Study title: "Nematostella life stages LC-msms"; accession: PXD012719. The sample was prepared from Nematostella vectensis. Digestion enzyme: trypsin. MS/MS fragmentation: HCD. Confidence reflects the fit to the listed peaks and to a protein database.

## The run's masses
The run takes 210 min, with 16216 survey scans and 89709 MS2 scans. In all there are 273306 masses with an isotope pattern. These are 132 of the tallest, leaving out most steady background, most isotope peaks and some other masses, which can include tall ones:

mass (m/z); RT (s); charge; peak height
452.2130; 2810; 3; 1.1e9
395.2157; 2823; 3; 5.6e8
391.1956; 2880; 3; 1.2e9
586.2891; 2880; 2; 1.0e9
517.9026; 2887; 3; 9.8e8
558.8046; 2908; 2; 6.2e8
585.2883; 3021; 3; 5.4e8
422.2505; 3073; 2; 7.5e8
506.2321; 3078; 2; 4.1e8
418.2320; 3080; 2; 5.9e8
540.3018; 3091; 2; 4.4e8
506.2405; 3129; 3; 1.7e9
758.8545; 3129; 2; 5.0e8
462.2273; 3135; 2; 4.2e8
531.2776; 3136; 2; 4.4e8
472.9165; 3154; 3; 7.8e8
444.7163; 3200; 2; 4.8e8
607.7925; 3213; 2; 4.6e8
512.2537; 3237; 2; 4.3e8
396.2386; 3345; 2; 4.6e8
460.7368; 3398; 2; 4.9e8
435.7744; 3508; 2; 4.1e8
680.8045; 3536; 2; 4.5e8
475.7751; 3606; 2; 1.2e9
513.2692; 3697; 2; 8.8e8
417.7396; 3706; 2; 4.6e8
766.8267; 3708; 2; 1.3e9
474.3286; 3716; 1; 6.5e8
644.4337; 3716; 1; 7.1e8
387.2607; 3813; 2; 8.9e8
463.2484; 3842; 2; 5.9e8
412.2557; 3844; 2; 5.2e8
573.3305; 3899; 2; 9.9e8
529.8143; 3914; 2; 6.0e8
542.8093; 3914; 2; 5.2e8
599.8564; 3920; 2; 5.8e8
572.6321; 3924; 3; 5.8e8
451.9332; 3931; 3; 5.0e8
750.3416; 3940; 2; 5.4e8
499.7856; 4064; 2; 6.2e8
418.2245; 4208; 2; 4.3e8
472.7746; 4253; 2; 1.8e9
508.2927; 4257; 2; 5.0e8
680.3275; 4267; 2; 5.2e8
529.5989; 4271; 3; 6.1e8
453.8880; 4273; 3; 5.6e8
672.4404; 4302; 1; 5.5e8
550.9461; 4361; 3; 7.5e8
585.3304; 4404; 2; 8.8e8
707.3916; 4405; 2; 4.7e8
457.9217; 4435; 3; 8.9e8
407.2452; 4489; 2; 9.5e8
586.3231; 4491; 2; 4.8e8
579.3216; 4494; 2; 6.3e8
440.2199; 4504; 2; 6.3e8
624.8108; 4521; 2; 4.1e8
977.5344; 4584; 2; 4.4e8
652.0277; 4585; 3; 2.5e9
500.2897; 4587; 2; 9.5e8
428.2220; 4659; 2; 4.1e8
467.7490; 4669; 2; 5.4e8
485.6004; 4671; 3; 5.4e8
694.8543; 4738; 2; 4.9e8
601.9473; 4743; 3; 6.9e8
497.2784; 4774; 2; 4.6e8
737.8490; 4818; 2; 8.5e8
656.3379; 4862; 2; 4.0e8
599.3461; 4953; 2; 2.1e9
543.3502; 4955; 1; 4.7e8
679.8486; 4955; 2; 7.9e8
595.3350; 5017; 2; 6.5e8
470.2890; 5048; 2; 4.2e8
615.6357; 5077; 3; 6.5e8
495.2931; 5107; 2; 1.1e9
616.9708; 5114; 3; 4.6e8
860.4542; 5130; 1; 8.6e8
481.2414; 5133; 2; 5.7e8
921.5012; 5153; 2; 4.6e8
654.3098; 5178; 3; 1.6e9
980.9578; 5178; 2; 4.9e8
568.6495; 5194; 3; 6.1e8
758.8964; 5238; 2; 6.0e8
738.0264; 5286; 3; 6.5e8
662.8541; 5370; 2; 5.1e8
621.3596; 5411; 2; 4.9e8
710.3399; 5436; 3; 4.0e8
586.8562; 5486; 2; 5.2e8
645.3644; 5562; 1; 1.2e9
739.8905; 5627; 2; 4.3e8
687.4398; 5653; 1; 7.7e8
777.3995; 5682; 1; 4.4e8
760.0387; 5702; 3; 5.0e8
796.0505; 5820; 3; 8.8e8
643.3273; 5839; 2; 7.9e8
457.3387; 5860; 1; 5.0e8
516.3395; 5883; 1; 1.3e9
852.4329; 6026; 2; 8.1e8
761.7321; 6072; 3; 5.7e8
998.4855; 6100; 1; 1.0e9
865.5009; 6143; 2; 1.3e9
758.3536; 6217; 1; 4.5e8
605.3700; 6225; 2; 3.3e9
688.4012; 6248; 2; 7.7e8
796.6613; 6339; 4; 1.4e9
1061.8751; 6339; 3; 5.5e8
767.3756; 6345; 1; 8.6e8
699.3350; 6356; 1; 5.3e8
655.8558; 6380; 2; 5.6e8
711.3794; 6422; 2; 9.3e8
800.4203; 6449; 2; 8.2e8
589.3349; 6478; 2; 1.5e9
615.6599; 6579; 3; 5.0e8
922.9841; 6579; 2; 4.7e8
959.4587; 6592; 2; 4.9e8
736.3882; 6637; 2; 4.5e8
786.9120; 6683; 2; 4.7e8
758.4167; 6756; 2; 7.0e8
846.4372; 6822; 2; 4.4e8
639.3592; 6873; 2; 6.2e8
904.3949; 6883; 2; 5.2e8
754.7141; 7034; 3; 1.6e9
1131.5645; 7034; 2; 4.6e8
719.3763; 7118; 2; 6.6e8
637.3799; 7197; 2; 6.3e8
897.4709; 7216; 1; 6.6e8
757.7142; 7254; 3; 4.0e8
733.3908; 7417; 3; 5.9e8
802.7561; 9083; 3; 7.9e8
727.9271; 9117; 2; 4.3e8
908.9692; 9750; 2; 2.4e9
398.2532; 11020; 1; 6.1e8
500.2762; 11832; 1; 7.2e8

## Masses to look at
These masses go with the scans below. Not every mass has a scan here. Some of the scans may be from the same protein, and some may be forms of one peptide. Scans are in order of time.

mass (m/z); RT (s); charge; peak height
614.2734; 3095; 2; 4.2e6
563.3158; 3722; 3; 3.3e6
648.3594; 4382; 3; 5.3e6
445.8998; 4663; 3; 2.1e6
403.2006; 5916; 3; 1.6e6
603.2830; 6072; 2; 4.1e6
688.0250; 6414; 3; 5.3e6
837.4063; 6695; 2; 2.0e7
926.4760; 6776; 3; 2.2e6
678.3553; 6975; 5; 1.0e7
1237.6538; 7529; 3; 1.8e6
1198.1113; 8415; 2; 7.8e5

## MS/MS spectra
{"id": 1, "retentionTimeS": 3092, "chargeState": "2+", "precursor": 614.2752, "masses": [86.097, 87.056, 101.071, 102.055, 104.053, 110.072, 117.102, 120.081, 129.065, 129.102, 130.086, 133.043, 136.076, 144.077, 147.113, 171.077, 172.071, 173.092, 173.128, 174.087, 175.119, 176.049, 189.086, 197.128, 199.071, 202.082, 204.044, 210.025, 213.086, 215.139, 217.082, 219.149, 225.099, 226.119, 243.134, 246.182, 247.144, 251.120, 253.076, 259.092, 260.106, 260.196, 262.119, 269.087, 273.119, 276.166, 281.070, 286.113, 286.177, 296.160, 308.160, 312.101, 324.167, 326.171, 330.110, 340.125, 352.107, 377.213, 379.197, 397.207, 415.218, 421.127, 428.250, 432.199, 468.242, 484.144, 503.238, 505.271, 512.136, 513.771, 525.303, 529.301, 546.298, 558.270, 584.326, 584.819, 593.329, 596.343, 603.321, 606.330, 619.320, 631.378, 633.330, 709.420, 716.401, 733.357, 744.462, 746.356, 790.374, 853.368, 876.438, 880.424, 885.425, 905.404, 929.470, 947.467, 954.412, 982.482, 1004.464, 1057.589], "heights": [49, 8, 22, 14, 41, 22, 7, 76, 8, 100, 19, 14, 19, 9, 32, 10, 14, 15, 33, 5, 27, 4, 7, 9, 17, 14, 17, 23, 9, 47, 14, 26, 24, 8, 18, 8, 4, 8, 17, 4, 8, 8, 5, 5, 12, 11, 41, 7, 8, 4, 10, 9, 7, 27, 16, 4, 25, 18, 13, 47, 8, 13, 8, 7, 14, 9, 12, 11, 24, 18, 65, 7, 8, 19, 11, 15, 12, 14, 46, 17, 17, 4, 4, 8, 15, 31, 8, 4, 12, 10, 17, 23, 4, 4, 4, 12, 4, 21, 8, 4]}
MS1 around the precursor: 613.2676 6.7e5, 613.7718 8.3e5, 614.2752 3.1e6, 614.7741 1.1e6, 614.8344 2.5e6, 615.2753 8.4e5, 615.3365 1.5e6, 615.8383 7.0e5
Labelled peaks:
mz,ion
175.119,y1
276.166,y2
377.213,y3
505.271,y4
619.320,y5
733.357,y6
880.424,y7
217.082,b2
432.199,y7-NH3++
199.071,b2-H2O
330.110,b3-H2O
102.055,a1
189.086,a2
87.056,Imm-N
101.071,Imm-Q
104.053,Imm-M
120.081,Imm-F
Top candidate: ESMFNNQTTR
P(correct): 99%
Protein: protein kinase C (NEMVEDRAFT_v1g93932, A7RUL8)

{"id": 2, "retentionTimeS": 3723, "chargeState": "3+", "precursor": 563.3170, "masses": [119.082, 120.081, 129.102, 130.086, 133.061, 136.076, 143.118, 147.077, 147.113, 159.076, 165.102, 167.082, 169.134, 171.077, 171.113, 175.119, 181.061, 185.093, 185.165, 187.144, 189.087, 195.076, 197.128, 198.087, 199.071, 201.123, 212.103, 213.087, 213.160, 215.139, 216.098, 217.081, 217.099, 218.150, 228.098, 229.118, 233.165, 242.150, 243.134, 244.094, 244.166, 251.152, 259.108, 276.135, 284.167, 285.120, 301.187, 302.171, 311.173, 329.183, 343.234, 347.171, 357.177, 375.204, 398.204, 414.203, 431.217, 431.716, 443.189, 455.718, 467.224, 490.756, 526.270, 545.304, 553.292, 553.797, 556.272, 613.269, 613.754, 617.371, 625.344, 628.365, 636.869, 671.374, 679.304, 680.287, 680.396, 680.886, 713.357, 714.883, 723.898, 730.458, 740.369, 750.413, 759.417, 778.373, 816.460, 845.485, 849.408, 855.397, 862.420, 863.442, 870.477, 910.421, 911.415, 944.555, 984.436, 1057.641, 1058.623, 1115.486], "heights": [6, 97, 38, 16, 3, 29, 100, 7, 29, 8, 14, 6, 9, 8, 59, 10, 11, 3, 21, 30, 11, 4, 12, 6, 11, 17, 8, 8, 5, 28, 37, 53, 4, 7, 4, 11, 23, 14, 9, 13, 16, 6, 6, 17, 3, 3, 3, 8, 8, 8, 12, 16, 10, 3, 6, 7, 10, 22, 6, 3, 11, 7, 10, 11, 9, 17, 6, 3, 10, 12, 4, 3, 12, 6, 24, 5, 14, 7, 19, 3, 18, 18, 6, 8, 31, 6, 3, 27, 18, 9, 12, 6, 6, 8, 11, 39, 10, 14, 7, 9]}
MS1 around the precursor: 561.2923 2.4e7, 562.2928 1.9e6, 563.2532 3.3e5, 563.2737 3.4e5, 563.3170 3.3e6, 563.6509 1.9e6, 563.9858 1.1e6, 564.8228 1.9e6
Labelled peaks:
mz,ion
147.113,y1
617.371,y5
730.458,y6
845.485,y7
944.555,y8
1057.641,y9
636.869,y12++
723.898,y14++
759.417,y15++
171.113,b2
242.150,b3
329.183,b4
129.102,y1-H2O
130.086,y1-NH3
671.374,y13-H2O++
750.413,y15-H2O++
311.173,b4-H2O
398.204,b5-H2O
143.118,a2
301.187,a4
198.087,int(GGT-H2O)
216.098,int(GGT)
Top candidate: AVASSGGTIVDLNTVRK
P(correct): 99%
Protein: Glycerate kinase (NEMVEDRAFT_v1g188893, A7SEK0)

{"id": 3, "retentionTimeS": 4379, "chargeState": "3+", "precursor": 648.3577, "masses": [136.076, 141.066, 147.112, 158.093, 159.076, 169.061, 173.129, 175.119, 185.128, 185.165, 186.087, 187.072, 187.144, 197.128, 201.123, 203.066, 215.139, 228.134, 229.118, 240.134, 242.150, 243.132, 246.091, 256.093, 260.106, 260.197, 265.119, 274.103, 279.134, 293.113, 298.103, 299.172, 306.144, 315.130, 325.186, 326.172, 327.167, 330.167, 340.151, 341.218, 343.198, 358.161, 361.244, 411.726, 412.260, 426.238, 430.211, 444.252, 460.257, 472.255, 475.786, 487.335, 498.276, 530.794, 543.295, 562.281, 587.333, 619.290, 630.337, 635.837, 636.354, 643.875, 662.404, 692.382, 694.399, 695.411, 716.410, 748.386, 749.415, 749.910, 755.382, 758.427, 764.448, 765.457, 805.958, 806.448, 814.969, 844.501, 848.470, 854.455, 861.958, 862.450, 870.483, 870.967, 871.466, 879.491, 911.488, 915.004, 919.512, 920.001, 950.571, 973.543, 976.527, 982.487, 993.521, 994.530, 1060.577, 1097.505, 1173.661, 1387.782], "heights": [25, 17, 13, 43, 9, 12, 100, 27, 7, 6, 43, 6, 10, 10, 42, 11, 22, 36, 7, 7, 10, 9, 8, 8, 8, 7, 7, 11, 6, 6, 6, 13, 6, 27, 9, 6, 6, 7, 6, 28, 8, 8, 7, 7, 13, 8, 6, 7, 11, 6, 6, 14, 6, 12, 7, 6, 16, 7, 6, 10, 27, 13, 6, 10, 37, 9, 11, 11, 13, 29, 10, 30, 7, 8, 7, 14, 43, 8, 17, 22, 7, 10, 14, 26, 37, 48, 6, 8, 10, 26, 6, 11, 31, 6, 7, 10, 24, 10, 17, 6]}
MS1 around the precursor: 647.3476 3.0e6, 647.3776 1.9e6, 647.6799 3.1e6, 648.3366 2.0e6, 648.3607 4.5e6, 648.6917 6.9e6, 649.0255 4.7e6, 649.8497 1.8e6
Labelled peaks:
mz,ion
147.112,y1
260.197,y2
361.244,y3
662.404,y6
848.470,y8
919.512,y9
460.257,y9++
976.527,y10
755.382,b7
854.455,b8
Top candidate: GAQKPLC(+57.02)VIGAGETTVTIK
P(correct): 70%
Next best: GQAKPLC(+57.02)VIGAGETTVTIK 20%
The peaks leave doubt about the order of one residue pair.
Protein: Glycerate kinase (NEMVEDRAFT_v1g188893, A7SEK0), if the peptide is right

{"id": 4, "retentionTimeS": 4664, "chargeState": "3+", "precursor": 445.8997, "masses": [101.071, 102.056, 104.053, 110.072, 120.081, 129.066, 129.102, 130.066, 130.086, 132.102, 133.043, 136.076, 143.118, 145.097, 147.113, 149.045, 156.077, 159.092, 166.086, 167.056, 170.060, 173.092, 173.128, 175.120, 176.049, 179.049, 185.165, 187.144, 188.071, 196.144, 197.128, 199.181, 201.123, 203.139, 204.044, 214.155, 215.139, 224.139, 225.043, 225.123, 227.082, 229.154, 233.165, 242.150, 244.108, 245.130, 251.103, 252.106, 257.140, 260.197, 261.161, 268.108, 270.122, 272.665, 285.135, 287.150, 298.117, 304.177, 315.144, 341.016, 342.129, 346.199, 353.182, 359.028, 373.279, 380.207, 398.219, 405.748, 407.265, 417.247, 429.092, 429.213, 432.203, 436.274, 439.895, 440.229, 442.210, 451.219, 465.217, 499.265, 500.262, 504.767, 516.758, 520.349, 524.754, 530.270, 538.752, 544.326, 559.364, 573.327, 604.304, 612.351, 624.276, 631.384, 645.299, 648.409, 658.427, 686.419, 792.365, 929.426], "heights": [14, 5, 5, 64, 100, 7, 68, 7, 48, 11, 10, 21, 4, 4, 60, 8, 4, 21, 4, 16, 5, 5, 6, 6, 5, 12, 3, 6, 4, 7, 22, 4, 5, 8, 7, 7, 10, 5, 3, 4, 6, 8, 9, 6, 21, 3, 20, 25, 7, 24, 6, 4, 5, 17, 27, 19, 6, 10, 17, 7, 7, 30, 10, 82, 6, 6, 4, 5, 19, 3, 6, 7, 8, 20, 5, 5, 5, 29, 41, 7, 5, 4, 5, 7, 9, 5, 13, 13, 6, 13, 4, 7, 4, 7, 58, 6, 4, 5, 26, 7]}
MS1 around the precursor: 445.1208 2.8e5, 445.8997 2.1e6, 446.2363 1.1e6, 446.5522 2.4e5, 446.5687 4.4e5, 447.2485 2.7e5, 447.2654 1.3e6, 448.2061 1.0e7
Labelled peaks:
mz,ion
147.113,y1
260.197,y2
407.265,y3
544.326,y4
272.665,y4++
346.199,y5++
516.758,y8++
304.177,b2
530.270,b4
645.299,b5
792.365,b6
929.426,b7
465.217,b7++
538.752,b8++
129.102,y1-H2O
130.086,y1-NH3
287.150,b2-NH3
439.895,precursor-H2O+++
440.229,precursor-NH3+++
233.165,int(FL-CO)
257.140,int(FH-CO)
261.161,int(FL)
285.135,int(FH)
342.129,int(PED)
398.219,int(HFL)
432.203,int(FHF)
102.056,Imm-E
110.072,Imm-H
120.081,Imm-F
Top candidate: FRPEDFHFLK
P(correct): 99%
Protein: protein kinase C (NEMVEDRAFT_v1g93932, A7RUL8)

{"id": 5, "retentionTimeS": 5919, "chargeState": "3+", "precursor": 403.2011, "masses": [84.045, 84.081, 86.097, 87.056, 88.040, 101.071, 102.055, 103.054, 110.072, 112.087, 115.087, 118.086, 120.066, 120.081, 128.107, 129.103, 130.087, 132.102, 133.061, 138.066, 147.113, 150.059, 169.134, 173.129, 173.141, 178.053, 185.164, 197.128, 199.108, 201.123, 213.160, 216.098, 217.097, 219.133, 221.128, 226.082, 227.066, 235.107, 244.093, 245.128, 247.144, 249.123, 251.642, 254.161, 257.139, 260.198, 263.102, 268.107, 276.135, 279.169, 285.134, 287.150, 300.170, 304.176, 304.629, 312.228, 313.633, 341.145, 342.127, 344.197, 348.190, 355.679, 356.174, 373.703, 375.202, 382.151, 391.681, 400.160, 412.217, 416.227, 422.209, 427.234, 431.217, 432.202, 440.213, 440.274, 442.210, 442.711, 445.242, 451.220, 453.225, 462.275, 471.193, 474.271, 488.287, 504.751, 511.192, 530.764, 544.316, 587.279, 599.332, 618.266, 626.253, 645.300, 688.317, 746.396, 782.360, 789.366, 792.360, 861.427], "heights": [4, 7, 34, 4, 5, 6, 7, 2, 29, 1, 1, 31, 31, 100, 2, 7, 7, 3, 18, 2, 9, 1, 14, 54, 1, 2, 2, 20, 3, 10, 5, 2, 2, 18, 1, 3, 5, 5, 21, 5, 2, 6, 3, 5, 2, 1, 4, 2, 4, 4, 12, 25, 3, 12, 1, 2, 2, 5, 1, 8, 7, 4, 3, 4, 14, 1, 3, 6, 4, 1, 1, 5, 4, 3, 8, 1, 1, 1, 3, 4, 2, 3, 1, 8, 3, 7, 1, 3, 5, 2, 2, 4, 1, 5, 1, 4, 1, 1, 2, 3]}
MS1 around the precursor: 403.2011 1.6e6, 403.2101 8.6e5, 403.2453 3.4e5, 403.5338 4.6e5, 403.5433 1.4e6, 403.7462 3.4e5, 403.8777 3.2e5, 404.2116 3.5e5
Relative to scan 4, this peptide measures about 128.10 Da lighter. Recurring here: that scan's b2, b5 and b6. Moved by the same mass: that scan's y2 to 132.102 (y1 here), y3 to 279.169 (y2 here), y4 to 416.227 (y3 here).
Labelled peaks:
mz,ion
132.102,y1
279.169,y2
416.227,y3
530.764,y8++
304.176,b2
645.300,b5
792.360,b6
789.366,y6-H2O
287.150,b2-NH3
342.127,int(PED)
400.160,int(DFH)
432.202,int(FHF)
626.253,int(PEDFH)
84.045,Imm-E-H2O
86.097,Imm-L/I
88.040,Imm-D
102.055,Imm-E
110.072,Imm-H
112.087,Imm-R-NH3
120.081,Imm-F
Top candidate: FRPEDFHFL
P(correct): 75%
Protein: protein kinase C (NEMVEDRAFT_v1g93932, A7RUL8), if the peptide is right

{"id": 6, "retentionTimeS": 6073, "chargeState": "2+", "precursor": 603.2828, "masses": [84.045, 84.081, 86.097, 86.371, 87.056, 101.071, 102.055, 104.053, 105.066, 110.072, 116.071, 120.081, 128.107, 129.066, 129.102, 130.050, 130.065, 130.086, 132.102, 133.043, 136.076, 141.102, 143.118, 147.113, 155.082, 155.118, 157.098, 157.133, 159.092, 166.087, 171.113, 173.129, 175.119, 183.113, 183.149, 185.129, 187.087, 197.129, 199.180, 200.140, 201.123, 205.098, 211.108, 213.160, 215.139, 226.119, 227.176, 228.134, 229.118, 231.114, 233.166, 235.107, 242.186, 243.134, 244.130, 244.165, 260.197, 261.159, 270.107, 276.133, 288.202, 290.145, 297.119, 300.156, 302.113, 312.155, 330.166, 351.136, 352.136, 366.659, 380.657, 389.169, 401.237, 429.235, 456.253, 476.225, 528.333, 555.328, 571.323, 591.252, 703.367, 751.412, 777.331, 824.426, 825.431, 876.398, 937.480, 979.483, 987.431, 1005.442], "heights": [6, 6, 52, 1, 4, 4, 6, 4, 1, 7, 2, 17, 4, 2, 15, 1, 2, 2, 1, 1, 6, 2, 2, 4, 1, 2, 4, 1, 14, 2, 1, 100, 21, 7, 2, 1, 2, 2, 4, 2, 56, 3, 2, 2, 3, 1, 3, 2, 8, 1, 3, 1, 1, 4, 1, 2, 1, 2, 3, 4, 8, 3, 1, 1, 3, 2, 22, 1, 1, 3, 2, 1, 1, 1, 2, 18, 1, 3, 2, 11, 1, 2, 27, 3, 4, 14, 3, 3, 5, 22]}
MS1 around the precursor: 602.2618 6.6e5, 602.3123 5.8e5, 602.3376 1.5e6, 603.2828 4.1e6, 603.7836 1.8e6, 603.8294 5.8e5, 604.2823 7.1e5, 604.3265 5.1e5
Labelled peaks:
mz,ion
175.119,y1
290.145,y2
476.225,y3
591.252,y4
777.331,y5
389.169,y5++
876.398,y6
1005.442,y7
201.123,b2
330.166,b3
429.235,b4
380.657,y5-NH3++
987.431,y7-H2O
183.113,b2-H2O
312.155,b3-H2O
173.129,a2
401.237,a4
211.108,int(EV-H2O)
215.139,int(IE-CO)
229.118,int(EV)
243.134,int(IE)
302.113,int(WD)
84.045,Imm-E-H2O
86.097,Imm-L/I
102.055,Imm-E
159.092,Imm-W
Top candidate: SIEVWDWDR
P(correct): 99%
Protein: protein kinase C (NEMVEDRAFT_v1g93932, A7RUL8)

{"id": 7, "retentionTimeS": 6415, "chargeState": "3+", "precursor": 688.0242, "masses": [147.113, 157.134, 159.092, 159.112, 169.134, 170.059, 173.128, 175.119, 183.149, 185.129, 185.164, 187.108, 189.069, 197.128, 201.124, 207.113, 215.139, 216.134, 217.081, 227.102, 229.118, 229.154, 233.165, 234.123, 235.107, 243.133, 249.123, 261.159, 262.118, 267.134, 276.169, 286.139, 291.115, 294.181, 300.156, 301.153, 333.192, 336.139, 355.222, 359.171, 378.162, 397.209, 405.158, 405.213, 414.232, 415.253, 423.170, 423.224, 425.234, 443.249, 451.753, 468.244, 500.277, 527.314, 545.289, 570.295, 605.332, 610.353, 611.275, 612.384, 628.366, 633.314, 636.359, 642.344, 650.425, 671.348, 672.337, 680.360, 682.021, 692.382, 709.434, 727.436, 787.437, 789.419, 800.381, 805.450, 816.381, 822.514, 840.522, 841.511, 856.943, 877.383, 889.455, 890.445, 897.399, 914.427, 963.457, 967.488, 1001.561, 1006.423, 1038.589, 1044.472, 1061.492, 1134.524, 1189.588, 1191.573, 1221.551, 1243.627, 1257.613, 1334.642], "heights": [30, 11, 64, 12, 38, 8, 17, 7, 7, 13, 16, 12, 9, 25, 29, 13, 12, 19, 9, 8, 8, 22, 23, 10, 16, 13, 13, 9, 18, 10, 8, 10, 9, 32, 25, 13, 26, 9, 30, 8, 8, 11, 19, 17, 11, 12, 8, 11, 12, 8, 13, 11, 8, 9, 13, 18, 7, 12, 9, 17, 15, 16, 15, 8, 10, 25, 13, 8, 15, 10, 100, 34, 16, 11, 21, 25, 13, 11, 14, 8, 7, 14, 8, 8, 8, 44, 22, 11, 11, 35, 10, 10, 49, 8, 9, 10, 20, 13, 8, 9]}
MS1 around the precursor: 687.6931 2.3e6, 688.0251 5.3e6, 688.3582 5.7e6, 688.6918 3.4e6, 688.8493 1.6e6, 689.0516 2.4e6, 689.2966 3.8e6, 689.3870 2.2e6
Labelled peaks:
mz,ion
147.113,y1
294.181,y2
423.224,y3
570.295,y4
671.348,y5
800.381,y6
914.427,y7
1061.492,y8
1257.613,y10
261.159,b2
605.332,b5
805.450,b7
451.753,b8++
1001.561,b9
276.169,y2-H2O
405.213,y3-H2O
897.399,y7-NH3
1044.472,y8-NH3
787.437,b7-H2O
233.165,a2
682.021,precursor-H2O+++
Top candidate: IFKESLSPVFNETFEFK
P(correct): 99%
Protein: protein kinase C (NEMVEDRAFT_v1g93932, A7RUL8)

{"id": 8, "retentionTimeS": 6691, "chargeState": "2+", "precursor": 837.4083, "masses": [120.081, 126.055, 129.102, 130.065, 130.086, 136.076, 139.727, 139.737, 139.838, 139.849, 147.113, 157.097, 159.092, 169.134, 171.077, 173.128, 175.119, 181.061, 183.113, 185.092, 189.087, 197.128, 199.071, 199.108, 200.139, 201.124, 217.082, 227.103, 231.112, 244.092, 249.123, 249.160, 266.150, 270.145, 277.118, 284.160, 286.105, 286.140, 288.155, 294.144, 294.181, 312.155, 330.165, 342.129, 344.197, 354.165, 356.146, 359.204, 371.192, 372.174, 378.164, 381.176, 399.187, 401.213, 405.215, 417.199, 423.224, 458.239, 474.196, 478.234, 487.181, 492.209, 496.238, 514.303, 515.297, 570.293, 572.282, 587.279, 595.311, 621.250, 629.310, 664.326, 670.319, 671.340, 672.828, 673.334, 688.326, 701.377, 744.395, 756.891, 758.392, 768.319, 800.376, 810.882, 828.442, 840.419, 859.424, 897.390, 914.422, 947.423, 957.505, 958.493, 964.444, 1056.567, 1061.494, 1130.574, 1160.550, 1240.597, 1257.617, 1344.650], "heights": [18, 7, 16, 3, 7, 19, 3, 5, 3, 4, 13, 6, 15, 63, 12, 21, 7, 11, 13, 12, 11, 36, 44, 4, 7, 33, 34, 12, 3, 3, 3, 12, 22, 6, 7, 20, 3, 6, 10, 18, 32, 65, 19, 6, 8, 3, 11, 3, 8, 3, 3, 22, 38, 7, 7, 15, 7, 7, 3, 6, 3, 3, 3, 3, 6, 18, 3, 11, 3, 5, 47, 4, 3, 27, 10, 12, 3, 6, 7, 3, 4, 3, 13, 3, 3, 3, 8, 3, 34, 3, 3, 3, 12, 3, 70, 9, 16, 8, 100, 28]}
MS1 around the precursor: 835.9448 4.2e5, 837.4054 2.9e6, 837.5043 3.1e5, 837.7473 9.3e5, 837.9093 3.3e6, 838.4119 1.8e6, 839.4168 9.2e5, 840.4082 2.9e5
Compared with scan 7, the neutral mass is about 388.25 Da lighter. The peaks in common include that scan's y2, y3, y4, y5, y6, y7, y8 and y10. Moved by the same mass: scan 7's b5 to 217.082 (b2 here), b7 to 417.199 (b4 here).
Labelled peaks:
mz,ion
147.113,y1
294.181,y2
423.224,y3
570.293,y4
671.340,y5
800.376,y6
914.422,y7
1061.494,y8
1160.550,y9
1257.617,y10
629.310,y10++
1344.650,y11
672.828,y11++
217.082,b2
330.165,b3
417.199,b4
129.102,y1-H2O
130.086,y1-NH3
405.215,y3-H2O
897.390,y7-NH3
1240.597,y10-NH3
199.071,b2-H2O
312.155,b3-H2O
399.187,b4-H2O
496.238,b5-H2O
595.311,b6-H2O
189.087,a2
157.097,int(SP-CO)
169.134,int(PV-CO)
173.128,int(SL-CO)
183.113,int(SL-H2O)
185.092,int(SP)
197.128,int(PV)
201.124,int(SL)
231.112,int(TF-H2O)
244.092,int(NE)
249.123,int(TF)
266.150,int(SPV-H2O)
270.145,int(SLS-H2O)
277.118,int(FE)
284.160,int(SPV)
288.155,int(SLS)
344.197,int(PVF)
378.164,int(ETF)
458.239,int(PVFN)
492.209,int(FNET)
587.279,int(PVFNE)
688.326,int(PVFNET)
120.081,Imm-F
673.334,y11++ iso1
Top candidate: ESLSPVFNETFEFK
P(correct): 99%
Protein: protein kinase C (NEMVEDRAFT_v1g93932, A7RUL8)

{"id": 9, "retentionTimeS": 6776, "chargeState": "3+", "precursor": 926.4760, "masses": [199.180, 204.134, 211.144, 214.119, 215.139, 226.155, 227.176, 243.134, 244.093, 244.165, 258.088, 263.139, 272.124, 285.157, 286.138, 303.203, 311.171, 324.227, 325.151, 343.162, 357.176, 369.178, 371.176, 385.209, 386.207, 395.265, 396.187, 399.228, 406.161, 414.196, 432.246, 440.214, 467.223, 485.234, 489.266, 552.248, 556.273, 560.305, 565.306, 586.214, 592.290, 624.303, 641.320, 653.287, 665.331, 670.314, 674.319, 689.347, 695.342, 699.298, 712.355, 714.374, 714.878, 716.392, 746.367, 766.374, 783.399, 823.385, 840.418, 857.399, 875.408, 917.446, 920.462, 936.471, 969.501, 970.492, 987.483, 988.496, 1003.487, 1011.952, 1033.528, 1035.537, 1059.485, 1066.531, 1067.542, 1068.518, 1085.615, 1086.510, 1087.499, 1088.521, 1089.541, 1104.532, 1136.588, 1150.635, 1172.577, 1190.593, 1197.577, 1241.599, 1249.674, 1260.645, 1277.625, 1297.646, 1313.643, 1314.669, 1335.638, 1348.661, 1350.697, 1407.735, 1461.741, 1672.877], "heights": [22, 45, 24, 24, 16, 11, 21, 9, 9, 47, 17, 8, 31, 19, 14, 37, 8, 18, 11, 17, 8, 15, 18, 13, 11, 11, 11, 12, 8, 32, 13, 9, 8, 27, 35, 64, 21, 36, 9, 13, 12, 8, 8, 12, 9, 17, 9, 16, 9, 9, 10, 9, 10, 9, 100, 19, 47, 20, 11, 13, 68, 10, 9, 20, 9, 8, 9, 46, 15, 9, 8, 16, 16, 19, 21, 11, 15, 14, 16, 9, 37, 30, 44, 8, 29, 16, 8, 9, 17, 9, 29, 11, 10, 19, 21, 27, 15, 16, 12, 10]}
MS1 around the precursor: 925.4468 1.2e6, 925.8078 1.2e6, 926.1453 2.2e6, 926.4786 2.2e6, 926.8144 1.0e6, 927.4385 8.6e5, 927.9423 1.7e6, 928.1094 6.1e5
Labelled peaks:
mz,ion
204.134,y2
303.203,y3
432.246,y4
489.266,y5
560.305,y6
689.347,y7
746.367,y8
875.408,y9
988.496,y10
1089.541,y11
1190.593,y12
1277.625,y13
1348.661,y14
1461.741,y15
214.119,b3
285.157,b4
414.196,b5
485.234,b6
556.273,b7
670.314,b8
783.399,b9
840.418,b10
1003.487,b11
1104.532,b12
1314.669,b14
857.399,y9-H2O
970.492,y10-H2O
1172.577,y12-H2O
396.187,b5-H2O
467.223,b6-H2O
653.287,b8-NH3
766.374,b9-NH3
1087.499,b12-NH3
1297.646,b14-NH3
386.207,a5
199.180,int(II-CO)
211.144,int(PI)
215.139,int(TL)
227.176,int(II)
243.134,int(LE)
272.124,int(AAE)
286.138,int(GEV)
324.227,int(PII)
343.162,int(AAAE)
357.176,int(AGEV)
395.265,int(PIIA)
Top candidate: AAAAEAANLGYTPIIASTTLEGEAGEVGK selected as M+2
P(correct): 99%
Protein: Glycerate kinase (NEMVEDRAFT_v1g188893, A7SEK0)

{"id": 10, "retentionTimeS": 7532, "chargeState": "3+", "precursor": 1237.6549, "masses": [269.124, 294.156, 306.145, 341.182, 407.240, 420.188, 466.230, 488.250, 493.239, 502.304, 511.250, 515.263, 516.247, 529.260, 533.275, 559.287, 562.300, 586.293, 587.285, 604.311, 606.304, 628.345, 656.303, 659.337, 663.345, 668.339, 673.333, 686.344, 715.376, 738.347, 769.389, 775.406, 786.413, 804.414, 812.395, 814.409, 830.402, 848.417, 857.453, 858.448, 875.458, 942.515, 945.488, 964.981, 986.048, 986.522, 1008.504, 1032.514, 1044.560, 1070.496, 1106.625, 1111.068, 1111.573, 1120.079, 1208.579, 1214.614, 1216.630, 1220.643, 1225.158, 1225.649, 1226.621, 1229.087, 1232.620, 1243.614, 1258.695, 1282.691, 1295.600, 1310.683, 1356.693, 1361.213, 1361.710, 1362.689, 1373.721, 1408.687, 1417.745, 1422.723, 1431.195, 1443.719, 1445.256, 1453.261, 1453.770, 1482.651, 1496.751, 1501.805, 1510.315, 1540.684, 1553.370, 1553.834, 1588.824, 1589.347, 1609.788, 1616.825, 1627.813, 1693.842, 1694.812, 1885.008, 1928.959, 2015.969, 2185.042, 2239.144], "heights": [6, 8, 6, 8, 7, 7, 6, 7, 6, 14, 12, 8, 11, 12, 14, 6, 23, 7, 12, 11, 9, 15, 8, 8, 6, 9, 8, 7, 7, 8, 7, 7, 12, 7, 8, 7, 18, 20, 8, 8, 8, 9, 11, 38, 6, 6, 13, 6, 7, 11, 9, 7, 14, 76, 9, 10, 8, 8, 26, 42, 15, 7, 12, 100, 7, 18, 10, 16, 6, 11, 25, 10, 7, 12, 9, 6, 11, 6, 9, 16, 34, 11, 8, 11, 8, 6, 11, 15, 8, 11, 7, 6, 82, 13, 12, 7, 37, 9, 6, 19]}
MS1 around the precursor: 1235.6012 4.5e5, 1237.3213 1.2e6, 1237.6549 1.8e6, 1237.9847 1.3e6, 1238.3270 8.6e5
Labelled peaks:
mz,ion
502.304,y4
1044.560,y9
1258.695,y11
1373.721,y12
1501.805,y13
1616.825,y14
942.515,y17++
2239.144,y21
1120.079,y21++
1225.158,y23++
1310.683,y25++
1361.213,y26++
1417.745,y27++
1453.261,y28++
1588.824,y31++
306.145,b3
420.188,b4
533.275,b5
604.311,b6
804.414,b8
875.458,b9
1282.691,b26++
1356.693,y12-NH3
1111.068,y21-H2O++
1111.573,y21-NH3++
1216.630,y23-NH3++
515.263,b5-H2O
516.247,b5-NH3
586.293,b6-H2O
587.285,b6-NH3
673.333,b7-H2O
786.413,b8-H2O
857.453,b9-H2O
858.448,b9-NH3
1243.614,b13-NH3
1453.770,b15-NH3
269.124,int(GNP)
1225.649,y23++ iso1
1361.710,y26++ iso1
Top candidate: SFANLASIALTGNPIPGNSPVADKDLTSENVINQIK selected as M+2
P(correct): 98%
Protein: Glycerate kinase (NEMVEDRAFT_v1g188893, A7SEK0)

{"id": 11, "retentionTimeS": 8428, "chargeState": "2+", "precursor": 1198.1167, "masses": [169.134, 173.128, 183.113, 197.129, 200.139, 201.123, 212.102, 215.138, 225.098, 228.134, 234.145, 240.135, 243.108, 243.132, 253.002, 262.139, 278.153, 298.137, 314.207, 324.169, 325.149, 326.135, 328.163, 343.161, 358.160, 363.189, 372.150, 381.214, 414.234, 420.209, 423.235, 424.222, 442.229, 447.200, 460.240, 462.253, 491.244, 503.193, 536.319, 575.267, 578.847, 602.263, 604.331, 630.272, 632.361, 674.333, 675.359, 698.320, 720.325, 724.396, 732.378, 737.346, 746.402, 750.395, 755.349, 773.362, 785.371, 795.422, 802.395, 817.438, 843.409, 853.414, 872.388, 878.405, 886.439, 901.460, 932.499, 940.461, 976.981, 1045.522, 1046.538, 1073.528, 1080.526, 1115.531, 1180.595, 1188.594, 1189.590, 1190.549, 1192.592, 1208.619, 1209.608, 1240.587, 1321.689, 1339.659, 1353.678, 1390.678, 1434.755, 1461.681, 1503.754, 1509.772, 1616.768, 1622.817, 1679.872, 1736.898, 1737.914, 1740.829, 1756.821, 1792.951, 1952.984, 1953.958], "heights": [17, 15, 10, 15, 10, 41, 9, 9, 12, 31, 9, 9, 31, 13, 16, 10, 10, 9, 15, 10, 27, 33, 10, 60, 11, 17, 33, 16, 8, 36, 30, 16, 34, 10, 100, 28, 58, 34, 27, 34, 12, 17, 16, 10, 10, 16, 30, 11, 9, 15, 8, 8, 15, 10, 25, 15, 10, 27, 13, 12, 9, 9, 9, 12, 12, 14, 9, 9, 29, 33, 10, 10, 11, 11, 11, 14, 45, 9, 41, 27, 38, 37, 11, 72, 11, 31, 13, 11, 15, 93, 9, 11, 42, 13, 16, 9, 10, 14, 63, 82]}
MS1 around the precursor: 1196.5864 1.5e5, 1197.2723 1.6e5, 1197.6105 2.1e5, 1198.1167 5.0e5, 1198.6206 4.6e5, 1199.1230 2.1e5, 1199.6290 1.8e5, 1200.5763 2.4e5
Labelled peaks:
mz,ion
234.145,y2
381.214,y3
1208.619,y10
1321.689,y11
1434.755,y12
1679.872,y15
1792.951,y16
243.108,b2
372.150,b3
503.193,b4
602.263,b5
1073.528,b10
932.499,y8-NH3
225.098,b2-H2O
698.320,b6-NH3
872.388,b8-NH3
1188.594,precursor-H2O++
Top candidate: NQEMVLSSALLMQQAQQIFSK selected as M+1
P(correct): 90%
Protein: Glycerate kinase (NEMVEDRAFT_v1g188893, A7SEK0)

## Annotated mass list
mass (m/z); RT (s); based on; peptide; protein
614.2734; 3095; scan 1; ESMFNNQTTR; protein kinase C (A7RUL8)
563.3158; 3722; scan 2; AVASSGGTIVDLNTVRK; Glycerate kinase (A7SEK0)
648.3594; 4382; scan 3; GAQKPLC(+57.02)VIGAGETTVTIK (uncertain); Glycerate kinase (A7SEK0), if the peptide is right
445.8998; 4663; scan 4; FRPEDFHFLK; protein kinase C (A7RUL8)
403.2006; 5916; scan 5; FRPEDFHFL (uncertain); protein kinase C (A7RUL8), if the peptide is right
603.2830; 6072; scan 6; SIEVWDWDR; protein kinase C (A7RUL8)
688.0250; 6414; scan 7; IFKESLSPVFNETFEFK; protein kinase C (A7RUL8)
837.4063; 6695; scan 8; ESLSPVFNETFEFK; protein kinase C (A7RUL8)
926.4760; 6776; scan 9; AAAAEAANLGYTPIIASTTLEGEAGEVGK selected as M+2; Glycerate kinase (A7SEK0)
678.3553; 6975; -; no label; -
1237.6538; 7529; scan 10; SFANLASIALTGNPIPGNSPVADKDLTSENVINQIK selected as M+2; Glycerate kinase (A7SEK0)
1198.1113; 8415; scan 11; NQEMVLSSALLMQQAQQIFSK selected as M+1; Glycerate kinase (A7SEK0)

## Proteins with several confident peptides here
- Scans 1, 4, 6, 7 and 8: 5 peptides of protein kinase C (NEMVEDRAFT_v1g93932, A7RUL8). These scans cover residues 108-124, 135-143, 211-220 and 364-373 of its 413 residues. Scan 5 may belong here too.
- Scans 2, 9, 10 and 11: 4 peptides of Glycerate kinase (NEMVEDRAFT_v1g188893, A7SEK0). These scans cover residues 189-205, 310-374 and 401-421 of its 501 residues. Scan 3 may belong here too.